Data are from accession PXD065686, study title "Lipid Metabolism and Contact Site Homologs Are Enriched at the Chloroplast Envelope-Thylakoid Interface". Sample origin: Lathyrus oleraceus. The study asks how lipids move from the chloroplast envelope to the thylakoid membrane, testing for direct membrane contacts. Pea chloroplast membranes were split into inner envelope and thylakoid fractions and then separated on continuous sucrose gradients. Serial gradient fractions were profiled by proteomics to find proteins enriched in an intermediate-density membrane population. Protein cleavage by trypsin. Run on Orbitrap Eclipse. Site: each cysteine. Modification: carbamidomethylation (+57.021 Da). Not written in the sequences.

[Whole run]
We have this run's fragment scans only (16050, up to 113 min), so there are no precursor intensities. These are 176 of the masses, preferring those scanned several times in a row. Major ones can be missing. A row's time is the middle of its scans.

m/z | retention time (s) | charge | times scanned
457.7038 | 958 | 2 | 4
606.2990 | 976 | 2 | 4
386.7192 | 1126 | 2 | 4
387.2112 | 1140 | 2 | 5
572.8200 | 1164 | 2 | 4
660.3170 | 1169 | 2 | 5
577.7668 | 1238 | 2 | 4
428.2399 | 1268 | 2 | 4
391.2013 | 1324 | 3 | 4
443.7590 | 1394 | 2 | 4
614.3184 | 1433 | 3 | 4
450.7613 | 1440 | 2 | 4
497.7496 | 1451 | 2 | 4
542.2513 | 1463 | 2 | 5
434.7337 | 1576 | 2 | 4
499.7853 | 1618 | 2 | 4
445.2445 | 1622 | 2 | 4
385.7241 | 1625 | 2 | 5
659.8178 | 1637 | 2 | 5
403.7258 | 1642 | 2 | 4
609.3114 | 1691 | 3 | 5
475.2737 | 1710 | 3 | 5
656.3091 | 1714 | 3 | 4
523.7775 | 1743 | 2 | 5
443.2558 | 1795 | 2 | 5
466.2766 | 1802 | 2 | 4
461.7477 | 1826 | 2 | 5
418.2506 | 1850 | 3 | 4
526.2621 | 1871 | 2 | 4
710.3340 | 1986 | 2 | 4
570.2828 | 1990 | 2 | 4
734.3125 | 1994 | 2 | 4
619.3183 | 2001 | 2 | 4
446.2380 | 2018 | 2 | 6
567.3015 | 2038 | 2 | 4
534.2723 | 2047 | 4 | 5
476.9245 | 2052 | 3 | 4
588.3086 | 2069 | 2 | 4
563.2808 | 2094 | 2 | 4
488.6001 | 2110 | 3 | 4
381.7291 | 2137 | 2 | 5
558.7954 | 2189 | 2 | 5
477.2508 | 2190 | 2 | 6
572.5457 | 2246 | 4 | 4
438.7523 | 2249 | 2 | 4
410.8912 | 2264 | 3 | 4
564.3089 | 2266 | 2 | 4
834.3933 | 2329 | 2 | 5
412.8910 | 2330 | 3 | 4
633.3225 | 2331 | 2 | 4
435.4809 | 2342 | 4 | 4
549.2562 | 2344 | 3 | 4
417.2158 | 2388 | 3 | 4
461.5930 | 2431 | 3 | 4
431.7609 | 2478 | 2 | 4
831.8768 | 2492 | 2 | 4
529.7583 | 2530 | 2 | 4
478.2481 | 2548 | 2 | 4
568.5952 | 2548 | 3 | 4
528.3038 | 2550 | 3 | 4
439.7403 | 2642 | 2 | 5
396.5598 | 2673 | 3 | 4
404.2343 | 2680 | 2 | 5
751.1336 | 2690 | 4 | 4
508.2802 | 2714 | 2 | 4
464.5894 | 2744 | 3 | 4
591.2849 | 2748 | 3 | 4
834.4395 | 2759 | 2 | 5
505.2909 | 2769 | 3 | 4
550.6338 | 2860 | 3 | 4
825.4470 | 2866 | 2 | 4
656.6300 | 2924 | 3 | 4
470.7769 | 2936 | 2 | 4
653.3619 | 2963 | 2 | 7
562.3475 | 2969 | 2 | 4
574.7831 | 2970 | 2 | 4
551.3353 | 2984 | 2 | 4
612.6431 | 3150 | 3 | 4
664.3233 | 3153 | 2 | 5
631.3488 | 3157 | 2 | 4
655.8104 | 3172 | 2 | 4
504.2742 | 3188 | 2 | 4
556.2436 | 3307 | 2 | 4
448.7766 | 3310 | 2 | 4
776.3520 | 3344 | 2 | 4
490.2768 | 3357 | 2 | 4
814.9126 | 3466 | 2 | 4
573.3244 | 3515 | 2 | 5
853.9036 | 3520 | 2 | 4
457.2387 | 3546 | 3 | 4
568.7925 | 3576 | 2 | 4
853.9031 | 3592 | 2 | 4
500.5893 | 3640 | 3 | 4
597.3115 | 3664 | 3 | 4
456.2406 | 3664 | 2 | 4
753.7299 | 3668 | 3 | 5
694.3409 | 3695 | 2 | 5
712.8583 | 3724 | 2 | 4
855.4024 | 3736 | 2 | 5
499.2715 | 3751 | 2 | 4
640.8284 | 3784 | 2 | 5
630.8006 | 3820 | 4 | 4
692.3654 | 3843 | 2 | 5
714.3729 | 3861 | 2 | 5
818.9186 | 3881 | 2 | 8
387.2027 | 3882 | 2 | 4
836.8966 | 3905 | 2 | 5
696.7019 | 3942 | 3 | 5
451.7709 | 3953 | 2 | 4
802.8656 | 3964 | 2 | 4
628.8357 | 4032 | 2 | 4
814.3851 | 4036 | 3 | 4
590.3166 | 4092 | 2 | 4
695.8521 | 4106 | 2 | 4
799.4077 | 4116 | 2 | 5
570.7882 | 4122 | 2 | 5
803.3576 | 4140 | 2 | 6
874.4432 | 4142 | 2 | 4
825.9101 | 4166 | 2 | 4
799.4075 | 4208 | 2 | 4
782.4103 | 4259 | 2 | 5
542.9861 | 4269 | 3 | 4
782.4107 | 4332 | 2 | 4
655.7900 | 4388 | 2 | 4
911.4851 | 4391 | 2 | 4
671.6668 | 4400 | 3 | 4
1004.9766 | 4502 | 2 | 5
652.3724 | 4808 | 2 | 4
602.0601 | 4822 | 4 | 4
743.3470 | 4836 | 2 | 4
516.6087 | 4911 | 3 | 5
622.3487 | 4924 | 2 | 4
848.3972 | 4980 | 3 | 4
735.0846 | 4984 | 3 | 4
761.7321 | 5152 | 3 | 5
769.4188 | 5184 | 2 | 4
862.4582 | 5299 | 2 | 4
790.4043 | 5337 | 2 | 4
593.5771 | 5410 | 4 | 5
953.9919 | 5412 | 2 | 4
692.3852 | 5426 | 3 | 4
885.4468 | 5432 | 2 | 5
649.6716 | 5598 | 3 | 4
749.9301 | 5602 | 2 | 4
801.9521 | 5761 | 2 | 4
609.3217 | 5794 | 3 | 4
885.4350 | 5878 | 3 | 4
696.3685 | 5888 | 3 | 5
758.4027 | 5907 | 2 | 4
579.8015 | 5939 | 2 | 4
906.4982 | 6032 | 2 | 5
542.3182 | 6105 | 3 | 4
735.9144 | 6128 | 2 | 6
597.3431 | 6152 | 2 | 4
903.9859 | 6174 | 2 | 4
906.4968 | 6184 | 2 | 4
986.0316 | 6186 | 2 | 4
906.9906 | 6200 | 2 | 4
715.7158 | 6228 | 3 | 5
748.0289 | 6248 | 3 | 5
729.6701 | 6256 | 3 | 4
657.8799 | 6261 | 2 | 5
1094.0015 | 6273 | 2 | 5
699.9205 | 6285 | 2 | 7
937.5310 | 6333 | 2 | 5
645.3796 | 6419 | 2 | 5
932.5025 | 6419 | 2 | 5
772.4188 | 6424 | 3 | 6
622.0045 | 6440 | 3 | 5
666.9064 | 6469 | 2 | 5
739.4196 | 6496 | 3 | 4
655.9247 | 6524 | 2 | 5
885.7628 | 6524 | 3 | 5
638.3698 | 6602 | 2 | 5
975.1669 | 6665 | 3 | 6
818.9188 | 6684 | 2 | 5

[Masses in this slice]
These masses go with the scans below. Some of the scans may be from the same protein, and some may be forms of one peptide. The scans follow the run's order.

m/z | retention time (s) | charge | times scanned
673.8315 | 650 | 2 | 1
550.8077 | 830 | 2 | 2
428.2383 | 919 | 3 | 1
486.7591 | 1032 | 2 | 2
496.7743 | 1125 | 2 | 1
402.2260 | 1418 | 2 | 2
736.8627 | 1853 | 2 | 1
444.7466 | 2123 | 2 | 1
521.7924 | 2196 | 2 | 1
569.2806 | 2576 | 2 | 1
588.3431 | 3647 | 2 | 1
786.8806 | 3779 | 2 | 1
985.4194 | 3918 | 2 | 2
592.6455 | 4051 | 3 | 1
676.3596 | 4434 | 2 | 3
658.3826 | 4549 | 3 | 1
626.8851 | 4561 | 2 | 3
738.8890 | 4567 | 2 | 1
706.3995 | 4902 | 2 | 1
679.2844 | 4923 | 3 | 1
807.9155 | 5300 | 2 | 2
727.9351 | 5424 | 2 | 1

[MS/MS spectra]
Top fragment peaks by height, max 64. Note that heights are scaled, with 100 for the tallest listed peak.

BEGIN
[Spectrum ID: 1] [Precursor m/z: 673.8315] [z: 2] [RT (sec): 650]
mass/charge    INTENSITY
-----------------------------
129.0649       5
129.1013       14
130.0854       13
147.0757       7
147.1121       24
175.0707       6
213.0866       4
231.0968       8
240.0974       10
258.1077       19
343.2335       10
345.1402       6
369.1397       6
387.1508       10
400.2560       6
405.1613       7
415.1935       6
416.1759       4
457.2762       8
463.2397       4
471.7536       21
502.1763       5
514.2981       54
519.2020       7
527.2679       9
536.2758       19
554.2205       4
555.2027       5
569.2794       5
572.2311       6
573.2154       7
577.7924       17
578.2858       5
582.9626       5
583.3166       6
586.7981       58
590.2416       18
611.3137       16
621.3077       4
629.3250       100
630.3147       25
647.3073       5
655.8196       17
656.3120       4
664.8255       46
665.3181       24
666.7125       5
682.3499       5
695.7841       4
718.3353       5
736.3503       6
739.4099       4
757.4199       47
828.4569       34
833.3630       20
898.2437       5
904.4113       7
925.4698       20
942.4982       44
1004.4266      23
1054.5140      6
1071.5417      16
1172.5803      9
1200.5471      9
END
Best match: no confident match

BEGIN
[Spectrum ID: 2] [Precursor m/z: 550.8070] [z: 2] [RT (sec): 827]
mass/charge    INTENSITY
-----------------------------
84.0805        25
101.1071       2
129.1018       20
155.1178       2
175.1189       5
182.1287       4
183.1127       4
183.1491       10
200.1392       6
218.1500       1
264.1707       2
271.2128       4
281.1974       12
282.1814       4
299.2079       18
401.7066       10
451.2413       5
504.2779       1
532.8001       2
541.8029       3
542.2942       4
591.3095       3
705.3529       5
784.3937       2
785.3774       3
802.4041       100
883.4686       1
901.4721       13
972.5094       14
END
Best match: KAVPNSSLER [0.99]
From: Large ribosomal subunit protein uL14c (rpl14, D5MAM6)
Matched peaks:
y1: 175.12
y4: 504.28
y5: 591.31
y6: 705.35
y7: 802.40
y7++: 401.71
y8: 901.47
y8++: 451.24
y9: 972.51
b2: 200.14
b3: 299.21
y7-H2O: 784.39
y7-NH3: 785.38
y8-H2O: 883.47
b2-H2O: 182.13
b2-NH3: 183.11
b3-H2O: 281.20
b3-NH3: 282.18
a1: 101.11
a3: 271.21
p-H2O++: 541.80
p-NH3++: 542.29
K-NH3 immonium: 84.08

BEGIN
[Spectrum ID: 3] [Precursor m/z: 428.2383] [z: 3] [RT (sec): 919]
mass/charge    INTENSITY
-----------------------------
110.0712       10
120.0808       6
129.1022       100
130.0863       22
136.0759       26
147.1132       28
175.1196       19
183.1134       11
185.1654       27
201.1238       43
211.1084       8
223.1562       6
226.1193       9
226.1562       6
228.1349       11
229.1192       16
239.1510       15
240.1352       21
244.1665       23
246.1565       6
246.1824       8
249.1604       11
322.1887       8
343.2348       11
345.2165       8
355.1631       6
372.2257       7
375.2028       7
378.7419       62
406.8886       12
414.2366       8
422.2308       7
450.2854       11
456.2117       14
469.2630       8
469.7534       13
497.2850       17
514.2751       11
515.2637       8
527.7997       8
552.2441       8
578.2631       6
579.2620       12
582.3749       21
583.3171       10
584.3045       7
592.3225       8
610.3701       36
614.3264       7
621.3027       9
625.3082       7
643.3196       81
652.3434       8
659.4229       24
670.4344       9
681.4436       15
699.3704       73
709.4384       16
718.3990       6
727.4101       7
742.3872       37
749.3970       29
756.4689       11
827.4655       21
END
Best match: VEVQKPQETPK [0.99]
From: Translation initiation factor IF-3 (KIW84_040294, A0A9D5APJ7)
Matched peaks:
y1: 147.11
y2: 244.17
y3: 345.22
y6: 699.37
y7: 827.47
y7++: 414.24
y9++: 527.80
y10++: 592.32
b2: 229.12
b8++: 469.75
y1-H2O: 129.10
y1-NH3: 130.09
y2-H2O: 226.16
y5-H2O: 584.30
y8-H2O++: 469.26
y10-H2O++: 583.32
b2-H2O: 211.11
a2: 201.12
int PQE: 355.16
int PQET: 456.21

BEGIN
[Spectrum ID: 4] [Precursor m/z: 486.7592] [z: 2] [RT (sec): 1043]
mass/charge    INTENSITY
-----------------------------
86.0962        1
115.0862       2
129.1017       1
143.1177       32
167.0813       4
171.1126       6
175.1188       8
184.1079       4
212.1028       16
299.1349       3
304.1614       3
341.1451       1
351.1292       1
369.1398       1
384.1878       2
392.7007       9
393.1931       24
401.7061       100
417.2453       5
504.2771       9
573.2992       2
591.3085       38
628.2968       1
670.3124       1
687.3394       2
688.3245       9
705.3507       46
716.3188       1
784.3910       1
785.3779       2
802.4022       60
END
Compared with scan 2, the neutral mass is about 128.10 Da lighter. The peaks in common include that scan's y1, y4, y5, y6, y7 and y7++. Shifted by that mass: that scan's b3 to 171.11 (b2 here).
Best match: AVPNSSLER [0.99]
From: Large ribosomal subunit protein uL14c (rpl14, D5MAM6)
Matched peaks:
y1: 175.12
y2: 304.16
y3: 417.25
y4: 504.28
y5: 591.31
y6: 705.35
y7: 802.40
y7++: 401.71
b2: 171.11
y5-H2O: 573.30
y6-H2O: 687.34
y6-NH3: 688.32
y7-H2O: 784.39
y7-NH3: 785.38
y7-H2O++: 392.70
y7-NH3++: 393.19
a2: 143.12
int PN-CO: 184.11
int PN: 212.10
int PNS: 299.13
int PNSSLE: 628.30
L/I immonium: 86.10

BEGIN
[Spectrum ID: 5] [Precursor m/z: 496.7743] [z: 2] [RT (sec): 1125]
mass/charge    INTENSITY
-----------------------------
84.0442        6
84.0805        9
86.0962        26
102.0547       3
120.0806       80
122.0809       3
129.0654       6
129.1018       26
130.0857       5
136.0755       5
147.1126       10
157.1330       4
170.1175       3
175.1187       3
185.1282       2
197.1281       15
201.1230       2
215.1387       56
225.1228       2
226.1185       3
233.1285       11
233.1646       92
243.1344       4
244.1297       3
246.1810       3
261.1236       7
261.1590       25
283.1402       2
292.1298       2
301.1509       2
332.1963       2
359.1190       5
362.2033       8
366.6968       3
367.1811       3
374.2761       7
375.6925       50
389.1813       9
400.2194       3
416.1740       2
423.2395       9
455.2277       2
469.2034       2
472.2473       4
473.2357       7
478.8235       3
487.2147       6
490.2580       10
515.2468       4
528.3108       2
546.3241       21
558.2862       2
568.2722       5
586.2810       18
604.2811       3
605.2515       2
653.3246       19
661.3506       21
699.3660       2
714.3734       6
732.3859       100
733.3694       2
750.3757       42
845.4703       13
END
Best match: FLADGDKVK [0.99]
From: Translation initiation factor IF-3 (KIW84_040294, A0A9D5APJ7)
Matched peaks:
y1: 147.11
y2: 246.18
y3: 374.28
y5: 546.32
y6: 661.35
y7: 732.39
y7++: 366.70
y8: 845.47
y8++: 423.24
b2: 261.16
b3: 332.20
y1-H2O: 129.10
y1-NH3: 130.09
y5-H2O: 528.31
y7-H2O: 714.37
a2: 233.16
int LA-CO: 157.13
int LA: 185.13
int DK: 244.13
int GDK: 301.15
int ADGD: 359.12
int GDKV: 400.22
int DGDK: 416.17
K-NH3 immonium: 84.08
L/I immonium: 86.10
F immonium: 120.08
Probable co-eluting peptide: EIPYQTNK [z=2] - b2 243.13, y3 362.20, y4 490.26, y5 653.32, y6 750.38

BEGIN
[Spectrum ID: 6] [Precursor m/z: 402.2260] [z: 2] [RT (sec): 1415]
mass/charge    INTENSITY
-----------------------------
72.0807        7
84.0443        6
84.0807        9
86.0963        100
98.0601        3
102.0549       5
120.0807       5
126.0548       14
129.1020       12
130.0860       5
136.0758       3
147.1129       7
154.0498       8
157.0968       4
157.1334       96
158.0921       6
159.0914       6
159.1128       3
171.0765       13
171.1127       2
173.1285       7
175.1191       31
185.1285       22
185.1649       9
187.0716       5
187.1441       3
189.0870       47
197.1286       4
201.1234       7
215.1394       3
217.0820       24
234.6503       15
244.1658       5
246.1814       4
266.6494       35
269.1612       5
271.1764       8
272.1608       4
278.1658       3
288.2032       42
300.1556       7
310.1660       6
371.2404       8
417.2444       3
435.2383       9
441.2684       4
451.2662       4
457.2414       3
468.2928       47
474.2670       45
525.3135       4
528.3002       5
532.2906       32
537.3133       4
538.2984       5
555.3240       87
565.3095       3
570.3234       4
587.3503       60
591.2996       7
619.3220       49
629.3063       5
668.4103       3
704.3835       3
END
Best match: ALSPM(+15.99)IR [0.99]
From: ATG8-interacting protein 1 (KIW84_033597, A0A9D4XWB6)
Matched peaks:
y1: 175.12
y2: 288.20
y3: 435.24
y4: 532.29
y4++: 266.65
y5: 619.32
y5++: 310.17
b2: 185.13
b3: 272.16
y1-NH3: 158.09
y2-NH3: 271.18
y3-CH4SO: 371.24
y4-CH4SO: 468.29
y4-CH4SO++: 234.65
y5-CH4SO: 555.32
y5-CH4SO++: 278.17
y6-CH4SO: 668.41
a2: 157.13
a3: 244.17
int LS-CO: 173.13
int LS: 201.12
L/I immonium: 86.10

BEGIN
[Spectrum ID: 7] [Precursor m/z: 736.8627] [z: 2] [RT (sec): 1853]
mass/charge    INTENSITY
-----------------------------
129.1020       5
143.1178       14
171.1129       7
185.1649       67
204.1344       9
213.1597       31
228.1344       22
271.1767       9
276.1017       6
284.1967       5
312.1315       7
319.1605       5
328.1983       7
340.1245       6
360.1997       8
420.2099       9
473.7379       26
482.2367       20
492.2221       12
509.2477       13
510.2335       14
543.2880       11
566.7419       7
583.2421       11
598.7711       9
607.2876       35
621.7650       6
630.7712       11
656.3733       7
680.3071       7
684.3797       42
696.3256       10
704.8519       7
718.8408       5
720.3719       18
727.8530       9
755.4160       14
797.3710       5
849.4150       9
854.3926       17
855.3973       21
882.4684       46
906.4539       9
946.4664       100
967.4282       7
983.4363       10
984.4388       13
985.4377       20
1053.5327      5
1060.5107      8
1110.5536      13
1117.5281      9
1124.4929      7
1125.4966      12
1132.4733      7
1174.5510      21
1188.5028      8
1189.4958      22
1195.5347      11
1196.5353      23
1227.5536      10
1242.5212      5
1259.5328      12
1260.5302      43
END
Best match: GLGAGGNPEIGM(+15.99)NAAK [0.99]
From: Cell division protein FtsZ 2-1 (KIW84_031335, A0A9D4XV18)
Matched peaks:
y6: 607.29
y7: 720.37
y8: 849.42
y9: 946.47
y9++: 473.74
y10: 1060.51
y11: 1117.53
y12: 1174.55
b2: 171.11
b3: 228.13
y1-H2O: 129.10
y3-H2O: 271.18
y6-CH4SO: 543.29
y7-CH4SO: 656.37
y9-CH4SO: 882.47
y11-CH4SO: 1053.53
y12-CH4SO: 1110.55
b7-H2O: 509.25
b7-NH3: 510.23
a2: 143.12
p-H2O++: 727.85

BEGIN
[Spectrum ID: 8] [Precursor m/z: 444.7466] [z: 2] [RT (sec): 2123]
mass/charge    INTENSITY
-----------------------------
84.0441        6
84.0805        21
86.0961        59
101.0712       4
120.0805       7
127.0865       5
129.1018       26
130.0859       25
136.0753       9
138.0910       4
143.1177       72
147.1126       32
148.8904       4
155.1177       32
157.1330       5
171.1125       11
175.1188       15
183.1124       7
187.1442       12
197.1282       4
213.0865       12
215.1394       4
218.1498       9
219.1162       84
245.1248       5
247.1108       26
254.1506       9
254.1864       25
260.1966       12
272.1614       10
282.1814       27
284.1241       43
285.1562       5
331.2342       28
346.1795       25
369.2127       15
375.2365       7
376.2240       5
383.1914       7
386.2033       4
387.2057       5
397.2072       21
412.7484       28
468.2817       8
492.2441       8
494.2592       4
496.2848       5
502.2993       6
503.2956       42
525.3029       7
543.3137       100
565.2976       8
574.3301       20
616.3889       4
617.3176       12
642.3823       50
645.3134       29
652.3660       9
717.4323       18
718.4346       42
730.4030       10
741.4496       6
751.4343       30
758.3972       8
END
Best match: M(+15.99)VVPDALK [0.99]
From: 60S ribosomal protein L13a-4 (KIW84_034571, A0A9D5B1C1)
Matched peaks:
y1: 147.11
y2: 260.20
y3: 331.23
y5: 543.31
y5++: 272.16
y6: 642.38
y7: 741.45
b2: 247.11
b3: 346.18
y1-H2O: 129.10
y1-NH3: 130.09
y5-H2O: 525.30
b2-CH4SO: 183.11
b3-CH4SO: 282.18
b5-CH4SO: 494.26
b6-CH4SO: 565.30
a2: 219.12
p-CH4SO++: 412.75
int PDA: 284.12
int VPDA: 383.19
int PDAL: 397.21
K-NH3 immonium: 84.08
L/I immonium: 86.10

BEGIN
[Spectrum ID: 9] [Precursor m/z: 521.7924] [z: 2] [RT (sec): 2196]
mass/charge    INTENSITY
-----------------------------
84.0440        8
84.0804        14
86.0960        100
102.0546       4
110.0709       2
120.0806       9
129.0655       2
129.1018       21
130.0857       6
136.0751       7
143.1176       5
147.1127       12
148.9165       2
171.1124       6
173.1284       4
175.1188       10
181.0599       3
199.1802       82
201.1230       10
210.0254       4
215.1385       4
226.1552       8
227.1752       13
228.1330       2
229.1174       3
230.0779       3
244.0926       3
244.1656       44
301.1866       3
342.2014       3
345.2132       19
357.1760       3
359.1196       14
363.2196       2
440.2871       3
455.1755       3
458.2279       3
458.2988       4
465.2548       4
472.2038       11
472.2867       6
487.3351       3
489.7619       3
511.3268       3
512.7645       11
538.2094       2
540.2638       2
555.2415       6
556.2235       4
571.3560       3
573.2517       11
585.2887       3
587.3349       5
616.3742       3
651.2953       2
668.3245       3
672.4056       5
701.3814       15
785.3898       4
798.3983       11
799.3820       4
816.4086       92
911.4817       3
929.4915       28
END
Best match: IIDNELTPK [0.99]
From: Glycerol-3-phosphate dehydrogenase [NAD(+)] (KIW84_022009, A0A9D5B4R2)
Matched peaks:
y1: 147.11
y2: 244.17
y3: 345.21
y4: 458.30
y5: 587.33
y6: 701.38
y7: 816.41
y8: 929.49
y8++: 465.25
b2: 227.18
b3: 342.20
b5: 585.29
y1-H2O: 129.10
y1-NH3: 130.09
y2-H2O: 226.16
y4-H2O: 440.29
y7-H2O: 798.40
y7-NH3: 799.38
y8-H2O: 911.48
a2: 199.18
int ID-CO: 201.12
int LT: 215.14
int ID: 229.12
int DN: 230.08
int NE: 244.09
int NEL: 357.18
int DNE: 359.12
int NELT: 458.23
int IDNE: 472.20
E-H2O immonium: 84.04
K-NH3 immonium: 84.08
L/I immonium: 86.10
E immonium: 102.05

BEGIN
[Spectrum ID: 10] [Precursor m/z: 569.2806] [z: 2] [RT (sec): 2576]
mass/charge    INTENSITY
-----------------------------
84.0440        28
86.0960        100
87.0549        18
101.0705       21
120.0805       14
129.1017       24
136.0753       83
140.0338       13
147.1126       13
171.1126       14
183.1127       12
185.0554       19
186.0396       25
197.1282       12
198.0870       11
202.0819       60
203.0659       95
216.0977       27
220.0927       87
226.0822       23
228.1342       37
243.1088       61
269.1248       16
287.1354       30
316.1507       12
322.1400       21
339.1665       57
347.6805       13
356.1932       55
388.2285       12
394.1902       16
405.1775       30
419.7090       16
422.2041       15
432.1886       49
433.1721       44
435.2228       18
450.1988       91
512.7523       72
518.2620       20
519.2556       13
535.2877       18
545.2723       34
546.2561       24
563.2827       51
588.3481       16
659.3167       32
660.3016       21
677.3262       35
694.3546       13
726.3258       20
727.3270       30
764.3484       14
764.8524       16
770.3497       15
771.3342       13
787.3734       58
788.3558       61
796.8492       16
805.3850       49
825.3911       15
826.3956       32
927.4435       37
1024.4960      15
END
Best match: QSAYINQINS [0.99]
From: ABC transporter I member 10 (KIW84_052005, A0A9D4WQY7)
Matched peaks:
y2: 220.09
b2: 216.10
b3: 287.14
b4: 450.20
b5: 563.28
b6: 677.33
b7: 805.39
y2-H2O: 202.08
y2-NH3: 203.07
y3-NH3: 316.15
b2-H2O: 198.09
b3-H2O: 269.12
b4-H2O: 432.19
b4-NH3: 433.17
b5-H2O: 545.27
b5-NH3: 546.26
b6-H2O: 659.32
b6-NH3: 660.30
b7-H2O: 787.37
b7-NH3: 788.36
a1: 101.07
a4: 422.20
a5: 535.29
int IN: 228.13
int NQ: 243.11
int SAY: 322.14
int INQ: 356.19
int SAYI: 435.22
int YINQ: 519.26
Q-NH3 immonium: 84.04
L/I immonium: 86.10
N immonium: 87.05
Y immonium: 136.08

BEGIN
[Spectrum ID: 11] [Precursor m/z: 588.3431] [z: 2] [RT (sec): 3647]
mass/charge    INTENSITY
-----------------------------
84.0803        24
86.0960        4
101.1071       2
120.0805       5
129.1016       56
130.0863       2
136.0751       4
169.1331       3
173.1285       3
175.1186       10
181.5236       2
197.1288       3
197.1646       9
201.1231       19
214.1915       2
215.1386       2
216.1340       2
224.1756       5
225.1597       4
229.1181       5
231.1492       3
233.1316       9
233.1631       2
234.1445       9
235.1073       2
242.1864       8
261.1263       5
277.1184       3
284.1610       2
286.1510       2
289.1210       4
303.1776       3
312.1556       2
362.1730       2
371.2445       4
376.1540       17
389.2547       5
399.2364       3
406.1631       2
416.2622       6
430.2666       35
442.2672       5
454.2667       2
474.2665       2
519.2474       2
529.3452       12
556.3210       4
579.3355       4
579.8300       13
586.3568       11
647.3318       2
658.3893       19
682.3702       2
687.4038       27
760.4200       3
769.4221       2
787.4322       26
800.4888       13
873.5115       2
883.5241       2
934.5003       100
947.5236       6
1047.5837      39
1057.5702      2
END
Best match: KLFEEILQR [0.99]
From: Chloroplast lumen common family protein (KIW84_031785, A0A9D5B0S9)
Matched peaks:
y1: 175.12
y2: 303.18
y3: 416.26
y4: 529.35
y5: 658.39
y6: 787.43
y7: 934.50
y8: 1047.58
b2: 242.19
b3: 389.25
b6: 760.42
b7: 873.51
y2-NH3: 286.15
y3-NH3: 399.24
y6-H2O: 769.42
b2-H2O: 224.18
b2-NH3: 225.16
b3-H2O: 371.24
a1: 101.11
a2: 214.19
p-H2O++: 579.34
p-NH3++: 579.83
int FE: 277.12
int FEE: 406.16
int LFEE: 519.25
K-NH3 immonium: 84.08
L/I immonium: 86.10
F immonium: 120.08

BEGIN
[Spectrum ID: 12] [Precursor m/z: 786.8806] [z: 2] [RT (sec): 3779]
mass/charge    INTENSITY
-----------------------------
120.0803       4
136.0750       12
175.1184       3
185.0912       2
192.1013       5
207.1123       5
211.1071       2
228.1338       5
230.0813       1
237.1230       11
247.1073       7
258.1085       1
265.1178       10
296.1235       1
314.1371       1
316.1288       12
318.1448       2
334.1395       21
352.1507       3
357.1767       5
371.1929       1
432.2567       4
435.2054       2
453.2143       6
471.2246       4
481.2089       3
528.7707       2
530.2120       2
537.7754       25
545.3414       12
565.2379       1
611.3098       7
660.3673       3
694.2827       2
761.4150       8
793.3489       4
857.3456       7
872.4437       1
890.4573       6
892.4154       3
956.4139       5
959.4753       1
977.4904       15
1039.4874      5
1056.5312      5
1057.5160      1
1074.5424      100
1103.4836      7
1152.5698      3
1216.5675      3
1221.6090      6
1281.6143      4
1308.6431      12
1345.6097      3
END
Best match: YTSFPSETDIGTVR [0.99]
From: ATG8-interacting protein 1 (KIW84_033597, A0A9D4XWB6)
Matched peaks:
y1: 175.12
y4: 432.26
y5: 545.34
y6: 660.37
y7: 761.42
y8: 890.46
y9: 977.49
y10: 1074.54
y10++: 537.78
y11: 1221.61
y11++: 611.31
y12: 1308.64
b2: 265.12
b3: 352.15
y8-H2O: 872.44
y9-H2O: 959.48
y10-H2O: 1056.53
y10-NH3: 1057.52
y10-H2O++: 528.77
b2-H2O: 247.11
b3-H2O: 334.14
b4-H2O: 481.21
a2: 237.12
int PS: 185.09
int PSE-H2O: 296.12
int PSE: 314.14
int PSETD: 530.21
F immonium: 120.08
Y immonium: 136.08

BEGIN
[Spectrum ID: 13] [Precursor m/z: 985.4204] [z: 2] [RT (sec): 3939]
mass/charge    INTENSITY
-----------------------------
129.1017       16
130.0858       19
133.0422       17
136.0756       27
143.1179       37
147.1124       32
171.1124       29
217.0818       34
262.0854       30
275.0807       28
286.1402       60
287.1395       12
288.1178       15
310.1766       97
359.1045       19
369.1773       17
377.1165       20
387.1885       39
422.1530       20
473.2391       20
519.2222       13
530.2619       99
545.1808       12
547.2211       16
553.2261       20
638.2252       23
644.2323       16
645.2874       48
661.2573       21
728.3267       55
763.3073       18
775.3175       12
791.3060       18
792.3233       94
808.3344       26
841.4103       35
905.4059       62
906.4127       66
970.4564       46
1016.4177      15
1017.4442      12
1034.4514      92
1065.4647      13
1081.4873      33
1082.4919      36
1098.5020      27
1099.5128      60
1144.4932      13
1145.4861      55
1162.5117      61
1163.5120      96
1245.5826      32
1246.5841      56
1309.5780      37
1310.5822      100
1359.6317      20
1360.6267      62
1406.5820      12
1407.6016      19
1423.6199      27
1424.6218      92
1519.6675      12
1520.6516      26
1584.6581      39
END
Best match: VADTCNFQEIM(+15.99)DGYYK [0.99]
From: GST C-terminal domain-containing protein (KIW84_061748, A0A9D4W6N9)
Matched peaks:
y1: 147.11
y2: 310.18
y3: 473.24
y4: 530.26
y5: 645.29
y6: 792.32
y7: 905.41
y8: 1034.45
y9: 1162.51
y10: 1309.58
y11: 1423.62
b2: 171.11
b3: 286.14
b4: 387.19
b5: 547.22
b6: 661.26
b7: 808.33
y1-H2O: 129.10
y1-NH3: 130.09
y6-CH4SO: 728.33
y7-CH4SO: 841.41
y8-CH4SO: 970.46
y9-H2O: 1144.49
y9-NH3: 1145.49
y10-CH4SO: 1245.58
y11-CH4SO: 1359.63
y11-NH3: 1406.58
b4-H2O: 369.18
b6-NH3: 644.23
b7-NH3: 791.31
a2: 143.12
a5: 519.22
int DT: 217.08
int TC: 262.09
int CN: 275.08
int ADT: 288.12
int CNF: 422.15
C(cam) immonium: 133.04
Y immonium: 136.08
y7 isotope: 906.41

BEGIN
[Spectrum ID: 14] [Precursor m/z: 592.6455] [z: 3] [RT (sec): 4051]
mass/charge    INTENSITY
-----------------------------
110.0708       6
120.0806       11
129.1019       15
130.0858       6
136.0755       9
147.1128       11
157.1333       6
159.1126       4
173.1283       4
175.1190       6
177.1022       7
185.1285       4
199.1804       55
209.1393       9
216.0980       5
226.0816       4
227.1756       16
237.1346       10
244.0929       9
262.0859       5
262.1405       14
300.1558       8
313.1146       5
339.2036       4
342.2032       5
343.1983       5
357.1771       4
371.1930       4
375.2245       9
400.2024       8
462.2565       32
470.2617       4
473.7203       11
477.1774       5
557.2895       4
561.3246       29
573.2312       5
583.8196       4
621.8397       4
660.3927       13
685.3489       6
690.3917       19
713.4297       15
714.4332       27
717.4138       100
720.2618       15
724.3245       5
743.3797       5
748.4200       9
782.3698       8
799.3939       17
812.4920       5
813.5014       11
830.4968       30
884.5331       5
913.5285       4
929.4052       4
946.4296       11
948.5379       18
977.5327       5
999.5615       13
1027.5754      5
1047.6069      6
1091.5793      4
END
Best match: LIDQSQNM(+15.99)IGVVSLDK [0.99]
From: Translation initiation factor IF-3 (KIW84_040294, A0A9D5APJ7)
Matched peaks:
y1: 147.11
y2: 262.14
y3: 375.22
y4: 462.26
y5: 561.32
y6: 660.39
y7: 717.41
y8: 830.50
y9: 977.53
y10: 1091.58
b2: 227.18
b3: 342.20
b4: 470.26
b5: 557.29
b6: 685.35
b7: 799.39
b8: 946.43
y1-H2O: 129.10
y1-NH3: 130.09
y8-H2O: 812.49
y10-CH4SO: 1027.58
b7-NH3: 782.37
b8-NH3: 929.41
a2: 199.18
int QS: 216.10
int DQ: 244.09
int NM(+15.99): 262.09
int GVVS: 343.20
int IDQ: 357.18
int SQNM(+15.99): 477.18

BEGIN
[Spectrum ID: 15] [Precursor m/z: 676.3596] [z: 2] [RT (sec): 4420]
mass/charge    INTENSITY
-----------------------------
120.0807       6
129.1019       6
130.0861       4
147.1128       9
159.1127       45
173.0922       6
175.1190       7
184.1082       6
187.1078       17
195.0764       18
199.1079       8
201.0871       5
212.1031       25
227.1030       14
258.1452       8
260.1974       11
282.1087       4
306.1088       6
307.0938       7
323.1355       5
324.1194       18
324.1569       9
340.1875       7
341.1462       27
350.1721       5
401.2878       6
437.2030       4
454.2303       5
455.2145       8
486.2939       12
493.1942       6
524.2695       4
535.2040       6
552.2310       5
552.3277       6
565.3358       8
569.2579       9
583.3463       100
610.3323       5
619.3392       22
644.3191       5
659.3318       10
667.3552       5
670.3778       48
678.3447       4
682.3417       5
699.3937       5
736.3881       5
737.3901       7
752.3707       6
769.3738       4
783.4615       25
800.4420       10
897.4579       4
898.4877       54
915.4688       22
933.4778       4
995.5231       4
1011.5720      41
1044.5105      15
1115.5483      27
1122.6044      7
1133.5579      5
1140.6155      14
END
Best match: NPELDLSPPELK [0.99]
From: GST C-terminal domain-containing protein (KIW84_061748, A0A9D4W6N9)
Matched peaks:
y1: 147.11
y2: 260.20
y4: 486.29
y5: 583.35
y6: 670.38
y7: 783.46
y8: 898.49
y9: 1011.57
y10: 1140.62
y11++: 619.34
b2: 212.10
b3: 341.15
b4: 454.23
b5: 569.26
b6: 682.34
b7: 769.37
y1-H2O: 129.10
y1-NH3: 130.09
y5-H2O: 565.34
y10-H2O: 1122.60
y11-H2O++: 610.33
b2-NH3: 195.08
b3-H2O: 323.14
b3-NH3: 324.12
b4-NH3: 437.20
b5-NH3: 552.23
a2: 184.11
p-H2O++: 667.36
int PE-CO: 199.11
int PE: 227.10
int PPE: 324.16
int PEL: 340.19
int PELD: 455.21

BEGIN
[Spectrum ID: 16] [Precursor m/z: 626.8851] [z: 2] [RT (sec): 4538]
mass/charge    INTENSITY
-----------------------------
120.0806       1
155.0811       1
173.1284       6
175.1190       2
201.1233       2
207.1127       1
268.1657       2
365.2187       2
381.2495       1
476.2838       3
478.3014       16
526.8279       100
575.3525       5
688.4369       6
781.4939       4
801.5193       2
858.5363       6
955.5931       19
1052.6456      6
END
Best match: SLPPGLLVTTVR [0.99]
From: GST C-terminal domain-containing protein (KIW84_061748, A0A9D4W6N9)
Matched peaks:
y1: 175.12
y4: 476.28
y5: 575.35
y6: 688.44
y7: 801.52
y8: 858.54
y9: 955.59
y9++: 478.30
y10: 1052.65
y10++: 526.83
b2: 201.12
a2: 173.13
int PG: 155.08
int PGL: 268.17
int LPPG: 365.22
int PGLL: 381.25

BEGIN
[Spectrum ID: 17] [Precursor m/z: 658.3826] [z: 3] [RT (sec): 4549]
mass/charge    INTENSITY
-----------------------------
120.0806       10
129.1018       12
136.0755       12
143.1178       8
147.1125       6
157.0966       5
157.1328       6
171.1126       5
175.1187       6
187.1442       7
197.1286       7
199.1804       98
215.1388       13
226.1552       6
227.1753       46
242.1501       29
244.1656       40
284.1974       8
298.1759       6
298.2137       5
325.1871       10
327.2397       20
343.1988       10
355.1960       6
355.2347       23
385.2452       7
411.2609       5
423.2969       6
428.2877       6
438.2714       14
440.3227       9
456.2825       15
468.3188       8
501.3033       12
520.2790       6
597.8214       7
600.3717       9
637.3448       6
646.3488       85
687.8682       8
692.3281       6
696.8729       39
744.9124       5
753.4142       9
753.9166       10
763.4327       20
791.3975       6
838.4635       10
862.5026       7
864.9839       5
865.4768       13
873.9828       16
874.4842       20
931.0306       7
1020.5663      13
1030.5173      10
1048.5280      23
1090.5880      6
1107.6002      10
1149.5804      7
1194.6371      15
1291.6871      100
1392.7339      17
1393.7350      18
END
Best match: ILAGLLTPSSGTVYVKEPK [0.99]
From: ABC transporter I member 10 (KIW84_052005, A0A9D4WQY7)
Matched peaks:
y1: 147.11
y2: 244.17
y4: 501.30
y5: 600.37
y6: 763.43
y7: 862.50
y9: 1020.57
y10: 1107.60
y11: 1194.64
y11++: 597.82
y12: 1291.69
y12++: 646.35
y13: 1392.73
y13++: 696.87
y14++: 753.41
y16++: 838.46
y17++: 873.98
b2: 227.18
b3: 298.21
b4: 355.23
b5: 468.32
y1-H2O: 129.10
y2-H2O: 226.16
y3-H2O: 355.20
y4-H2O++: 242.15
y10-NH3: 1090.59
y12-H2O++: 637.34
y13-H2O++: 687.87
y17-H2O++: 864.98
a2: 199.18
a4: 327.24
a5: 440.32
int GL-CO: 143.12
int GL: 171.11
int LT-CO: 187.14
int LT-H2O: 197.13
int LT: 215.14
int GLL: 284.20
int GLLT: 385.25
int YVKE: 520.28
Y immonium: 136.08
y14++ isotope: 753.92
y17++ isotope: 874.48
y13 isotope: 1393.74

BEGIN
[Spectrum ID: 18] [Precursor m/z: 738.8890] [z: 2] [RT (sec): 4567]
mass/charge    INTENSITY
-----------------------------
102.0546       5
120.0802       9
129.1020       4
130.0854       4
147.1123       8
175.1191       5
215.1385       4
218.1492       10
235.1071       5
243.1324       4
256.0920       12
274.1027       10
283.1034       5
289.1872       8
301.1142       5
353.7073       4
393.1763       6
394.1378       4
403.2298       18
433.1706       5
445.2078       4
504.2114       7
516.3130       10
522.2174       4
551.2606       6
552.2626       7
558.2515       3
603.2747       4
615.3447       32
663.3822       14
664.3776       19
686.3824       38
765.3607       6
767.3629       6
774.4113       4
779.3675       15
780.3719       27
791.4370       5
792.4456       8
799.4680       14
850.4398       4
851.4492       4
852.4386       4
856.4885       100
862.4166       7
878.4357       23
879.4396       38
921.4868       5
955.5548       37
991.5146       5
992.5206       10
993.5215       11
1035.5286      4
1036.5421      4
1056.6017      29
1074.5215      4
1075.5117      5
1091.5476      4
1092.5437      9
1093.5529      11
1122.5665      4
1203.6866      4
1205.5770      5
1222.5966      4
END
Best match: ASDFTVGLAPETLR [0.99]
From: Riboflavin synthase (KIW84_040043, A0A9D4X545)
Matched peaks:
y1: 175.12
y5: 615.34
y6: 686.38
y7: 799.47
y8: 856.49
y9: 955.55
y10: 1056.60
b3: 274.10
b5: 522.22
b3-H2O: 256.09
b5-H2O: 504.21
b6-H2O: 603.27
int TL: 215.14
E immonium: 102.05
F immonium: 120.08
Probable co-eluting peptide: LGEHNIDVLEGNEQFINAAK [z=3] - y1 147.11, y2 218.15, y3 289.19, y4 403.23, y5 516.31, y6 663.38, b7 779.37, y7 791.44, b8 878.44, b9 991.51, y10 1091.55

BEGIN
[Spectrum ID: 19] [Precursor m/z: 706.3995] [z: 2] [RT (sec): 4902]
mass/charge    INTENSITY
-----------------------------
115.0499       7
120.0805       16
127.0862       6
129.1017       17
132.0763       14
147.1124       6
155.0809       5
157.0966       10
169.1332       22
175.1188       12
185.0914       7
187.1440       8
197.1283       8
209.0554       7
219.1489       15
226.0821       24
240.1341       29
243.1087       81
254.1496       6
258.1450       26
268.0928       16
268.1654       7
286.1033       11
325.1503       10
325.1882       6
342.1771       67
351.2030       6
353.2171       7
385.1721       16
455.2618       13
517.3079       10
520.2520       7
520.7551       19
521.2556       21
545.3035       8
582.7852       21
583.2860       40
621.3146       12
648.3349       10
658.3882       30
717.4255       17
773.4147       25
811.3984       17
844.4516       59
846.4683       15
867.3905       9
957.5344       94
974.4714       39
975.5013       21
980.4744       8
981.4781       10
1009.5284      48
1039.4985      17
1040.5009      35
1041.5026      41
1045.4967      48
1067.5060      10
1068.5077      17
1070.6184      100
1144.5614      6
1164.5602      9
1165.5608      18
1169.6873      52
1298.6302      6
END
Best match: NQVIIADLIQER [0.99]
From: MAR-binding filament-like protein 1-1 (KIW84_074473, A0A9D4ZZZ5)
Matched peaks:
y1: 175.12
y4: 545.30
y5: 658.39
y6: 773.41
y7: 844.45
y8: 957.53
y9: 1070.62
y10: 1169.69
b2: 243.11
b3: 342.18
b4: 455.26
b2-NH3: 226.08
b3-NH3: 325.15

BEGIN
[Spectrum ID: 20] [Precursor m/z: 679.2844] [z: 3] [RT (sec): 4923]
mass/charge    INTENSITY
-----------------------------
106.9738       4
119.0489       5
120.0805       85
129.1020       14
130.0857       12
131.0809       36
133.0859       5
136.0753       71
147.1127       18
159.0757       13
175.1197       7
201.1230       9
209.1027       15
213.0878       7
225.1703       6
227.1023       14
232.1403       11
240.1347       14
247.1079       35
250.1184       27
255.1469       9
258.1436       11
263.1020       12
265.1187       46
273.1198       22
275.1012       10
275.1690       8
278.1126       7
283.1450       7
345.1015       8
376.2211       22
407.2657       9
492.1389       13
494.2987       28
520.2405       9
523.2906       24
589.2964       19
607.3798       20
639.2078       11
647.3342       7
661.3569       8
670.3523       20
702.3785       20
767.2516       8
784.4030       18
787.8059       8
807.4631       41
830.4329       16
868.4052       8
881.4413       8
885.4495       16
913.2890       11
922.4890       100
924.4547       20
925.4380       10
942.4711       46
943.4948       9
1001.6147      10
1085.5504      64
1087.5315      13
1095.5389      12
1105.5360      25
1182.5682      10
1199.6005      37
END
Best match: EYFDDNM(+15.99)YGTNFFTQK [0.99]
From: Chloroplast lumen common family protein (KIW84_031785, A0A9D5B0S9)
Matched peaks:
y1: 147.11
y2: 275.17
y3: 376.22
y4: 523.29
y5: 670.35
y6: 784.40
y7: 885.45
y8: 942.47
y9: 1105.54
y1-H2O: 129.10
y1-NH3: 130.09
y2-NH3: 258.14
y8-H2O: 924.45
y8-NH3: 925.44
y9-H2O: 1087.53
b2-H2O: 275.10
b6-NH3: 767.25
a2: 265.12
int GT-CO: 131.08
int GT: 159.08
int FD: 263.10
int GTN: 273.12
int DDNM(+15.99): 492.14
F immonium: 120.08
Y immonium: 136.08

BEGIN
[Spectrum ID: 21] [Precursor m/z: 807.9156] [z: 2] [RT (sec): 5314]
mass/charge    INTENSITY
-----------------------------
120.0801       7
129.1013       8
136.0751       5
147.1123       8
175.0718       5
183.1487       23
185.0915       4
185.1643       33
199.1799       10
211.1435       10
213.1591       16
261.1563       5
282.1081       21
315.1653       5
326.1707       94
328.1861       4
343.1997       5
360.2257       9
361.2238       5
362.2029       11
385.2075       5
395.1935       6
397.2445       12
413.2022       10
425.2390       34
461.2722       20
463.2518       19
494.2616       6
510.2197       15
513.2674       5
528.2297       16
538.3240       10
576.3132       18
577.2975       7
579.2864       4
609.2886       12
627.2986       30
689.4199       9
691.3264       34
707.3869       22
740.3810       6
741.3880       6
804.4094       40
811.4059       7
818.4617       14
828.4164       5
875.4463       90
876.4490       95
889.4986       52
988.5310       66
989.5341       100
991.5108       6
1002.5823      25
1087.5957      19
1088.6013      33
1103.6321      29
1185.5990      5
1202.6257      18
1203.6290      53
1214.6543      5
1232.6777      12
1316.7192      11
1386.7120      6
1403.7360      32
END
Best match: no peptide assigned

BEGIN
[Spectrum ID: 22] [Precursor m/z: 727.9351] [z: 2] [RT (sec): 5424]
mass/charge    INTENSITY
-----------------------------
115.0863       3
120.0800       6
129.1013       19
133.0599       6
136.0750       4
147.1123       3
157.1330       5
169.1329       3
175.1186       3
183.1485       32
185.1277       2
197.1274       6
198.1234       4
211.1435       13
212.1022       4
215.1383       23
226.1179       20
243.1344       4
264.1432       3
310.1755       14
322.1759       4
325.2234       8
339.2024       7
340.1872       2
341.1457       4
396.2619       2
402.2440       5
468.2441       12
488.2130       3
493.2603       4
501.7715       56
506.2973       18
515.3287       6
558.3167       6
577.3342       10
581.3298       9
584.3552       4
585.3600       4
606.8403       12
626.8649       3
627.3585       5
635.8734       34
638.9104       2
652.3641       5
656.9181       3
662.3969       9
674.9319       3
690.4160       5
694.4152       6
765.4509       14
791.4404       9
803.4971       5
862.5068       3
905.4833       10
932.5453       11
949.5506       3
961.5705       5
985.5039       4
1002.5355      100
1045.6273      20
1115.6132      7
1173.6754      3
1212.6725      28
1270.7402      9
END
Best match: LAPQLEILAPVKY [0.99]
From: 60S ribosomal protein L13a-4 (KIW84_034571, A0A9D5B1C1)
Matched peaks:
y2: 310.18
y4: 506.30
y5: 577.33
y6: 690.42
y7: 803.50
y8: 932.55
y9: 1045.63
y10: 1173.68
y11: 1270.74
y11++: 635.87
b2: 185.13
b6: 652.36
b7: 765.45
y11-H2O++: 626.86
y11-NH3++: 627.36
a2: 157.13
int PVK: 325.22
int PQL: 339.20
int APVK: 396.26
int PQLE: 468.24
int PQLEI: 581.33
int PQLEIL: 694.42
Y immonium: 136.08

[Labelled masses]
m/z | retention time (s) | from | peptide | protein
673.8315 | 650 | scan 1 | no label | -
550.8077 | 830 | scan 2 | KAVPNSSLER | rpl14
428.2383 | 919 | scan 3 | VEVQKPQETPK | Translation initiation factor IF-3 (A0A9D5APJ7)
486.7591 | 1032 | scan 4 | AVPNSSLER | rpl14
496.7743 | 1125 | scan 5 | FLADGDKVK | Translation initiation factor IF-3 (A0A9D5APJ7)
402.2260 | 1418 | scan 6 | ALSPM(+15.99)IR | ATG8-interacting protein 1 (A0A9D4XWB6)
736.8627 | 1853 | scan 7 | GLGAGGNPEIGM(+15.99)NAAK | Cell division protein FtsZ 2-1 (A0A9D4XV18)
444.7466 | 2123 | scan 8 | M(+15.99)VVPDALK | 60S ribosomal protein L13a-4 (A0A9D5B1C1)
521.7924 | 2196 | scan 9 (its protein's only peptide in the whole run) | IIDNELTPK | Glycerol-3-phosphate dehydrogenase [NAD(+)] (A0A9D5B4R2) (rests on one peptide)
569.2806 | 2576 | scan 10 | QSAYINQINS | ABC transporter I member 10 (A0A9D4WQY7)
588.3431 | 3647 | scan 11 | KLFEEILQR | Chloroplast lumen common family protein (A0A9D5B0S9)
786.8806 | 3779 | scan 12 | YTSFPSETDIGTVR | ATG8-interacting protein 1 (A0A9D4XWB6)
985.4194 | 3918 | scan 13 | VADTCNFQEIM(+15.99)DGYYK | GST C-terminal domain-containing protein (A0A9D4W6N9)
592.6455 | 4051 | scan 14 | LIDQSQNM(+15.99)IGVVSLDK | Translation initiation factor IF-3 (A0A9D5APJ7)
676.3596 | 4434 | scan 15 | NPELDLSPPELK | GST C-terminal domain-containing protein (A0A9D4W6N9)
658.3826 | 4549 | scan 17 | ILAGLLTPSSGTVYVKEPK | ABC transporter I member 10 (A0A9D4WQY7)
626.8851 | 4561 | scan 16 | SLPPGLLVTTVR | GST C-terminal domain-containing protein (A0A9D4W6N9)
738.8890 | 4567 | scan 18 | ASDFTVGLAPETLR | Riboflavin synthase (A0A9D4X545)
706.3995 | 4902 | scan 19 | NQVIIADLIQER | MAR-binding filament-like protein 1-1 (A0A9D4ZZZ5)
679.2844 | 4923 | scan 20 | EYFDDNM(+15.99)YGTNFFTQK | Chloroplast lumen common family protein (A0A9D5B0S9)
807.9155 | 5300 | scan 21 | no label | -
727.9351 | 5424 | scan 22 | LAPQLEILAPVKY | 60S ribosomal protein L13a-4 (A0A9D5B1C1)

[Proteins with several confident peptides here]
- Scans 2 and 4: 2 peptides of Large ribosomal subunit protein uL14c (rpl14, D5MAM6). These scans cover residues 45-54 of its 122 residues.
- Scans 3, 5 and 14: 3 peptides of Translation initiation factor IF-3 (KIW84_040294, A0A9D5APJ7). These scans cover residues 85-100, 178-186 and 238-248 of its 261 residues.
- Scans 6 and 12: 2 peptides of ATG8-interacting protein 1 (KIW84_033597, A0A9D4XWB6). These scans cover residues 236-249 and 356-362 of its 386 residues.
- Scans 8 and 22: 2 peptides of 60S ribosomal protein L13a-4 (KIW84_034571, A0A9D5B1C1). These scans cover residues 123-130 and 194-206 of its 206 residues.
- Scans 10 and 17: 2 peptides of ABC transporter I member 10 (KIW84_052005, A0A9D4WQY7). These scans cover residues 97-115 and 268-277 of its 277 residues.
- Scans 11 and 20: 2 peptides of Chloroplast lumen common family protein (KIW84_031785, A0A9D5B0S9). These scans cover residues 200-208 and 332-347 of its 357 residues.
- Scans 13, 15 and 16: 3 peptides of GST C-terminal domain-containing protein (KIW84_061748, A0A9D4W6N9). These scans cover residues 69-80, 237-248 and 355-370 of its 410 residues.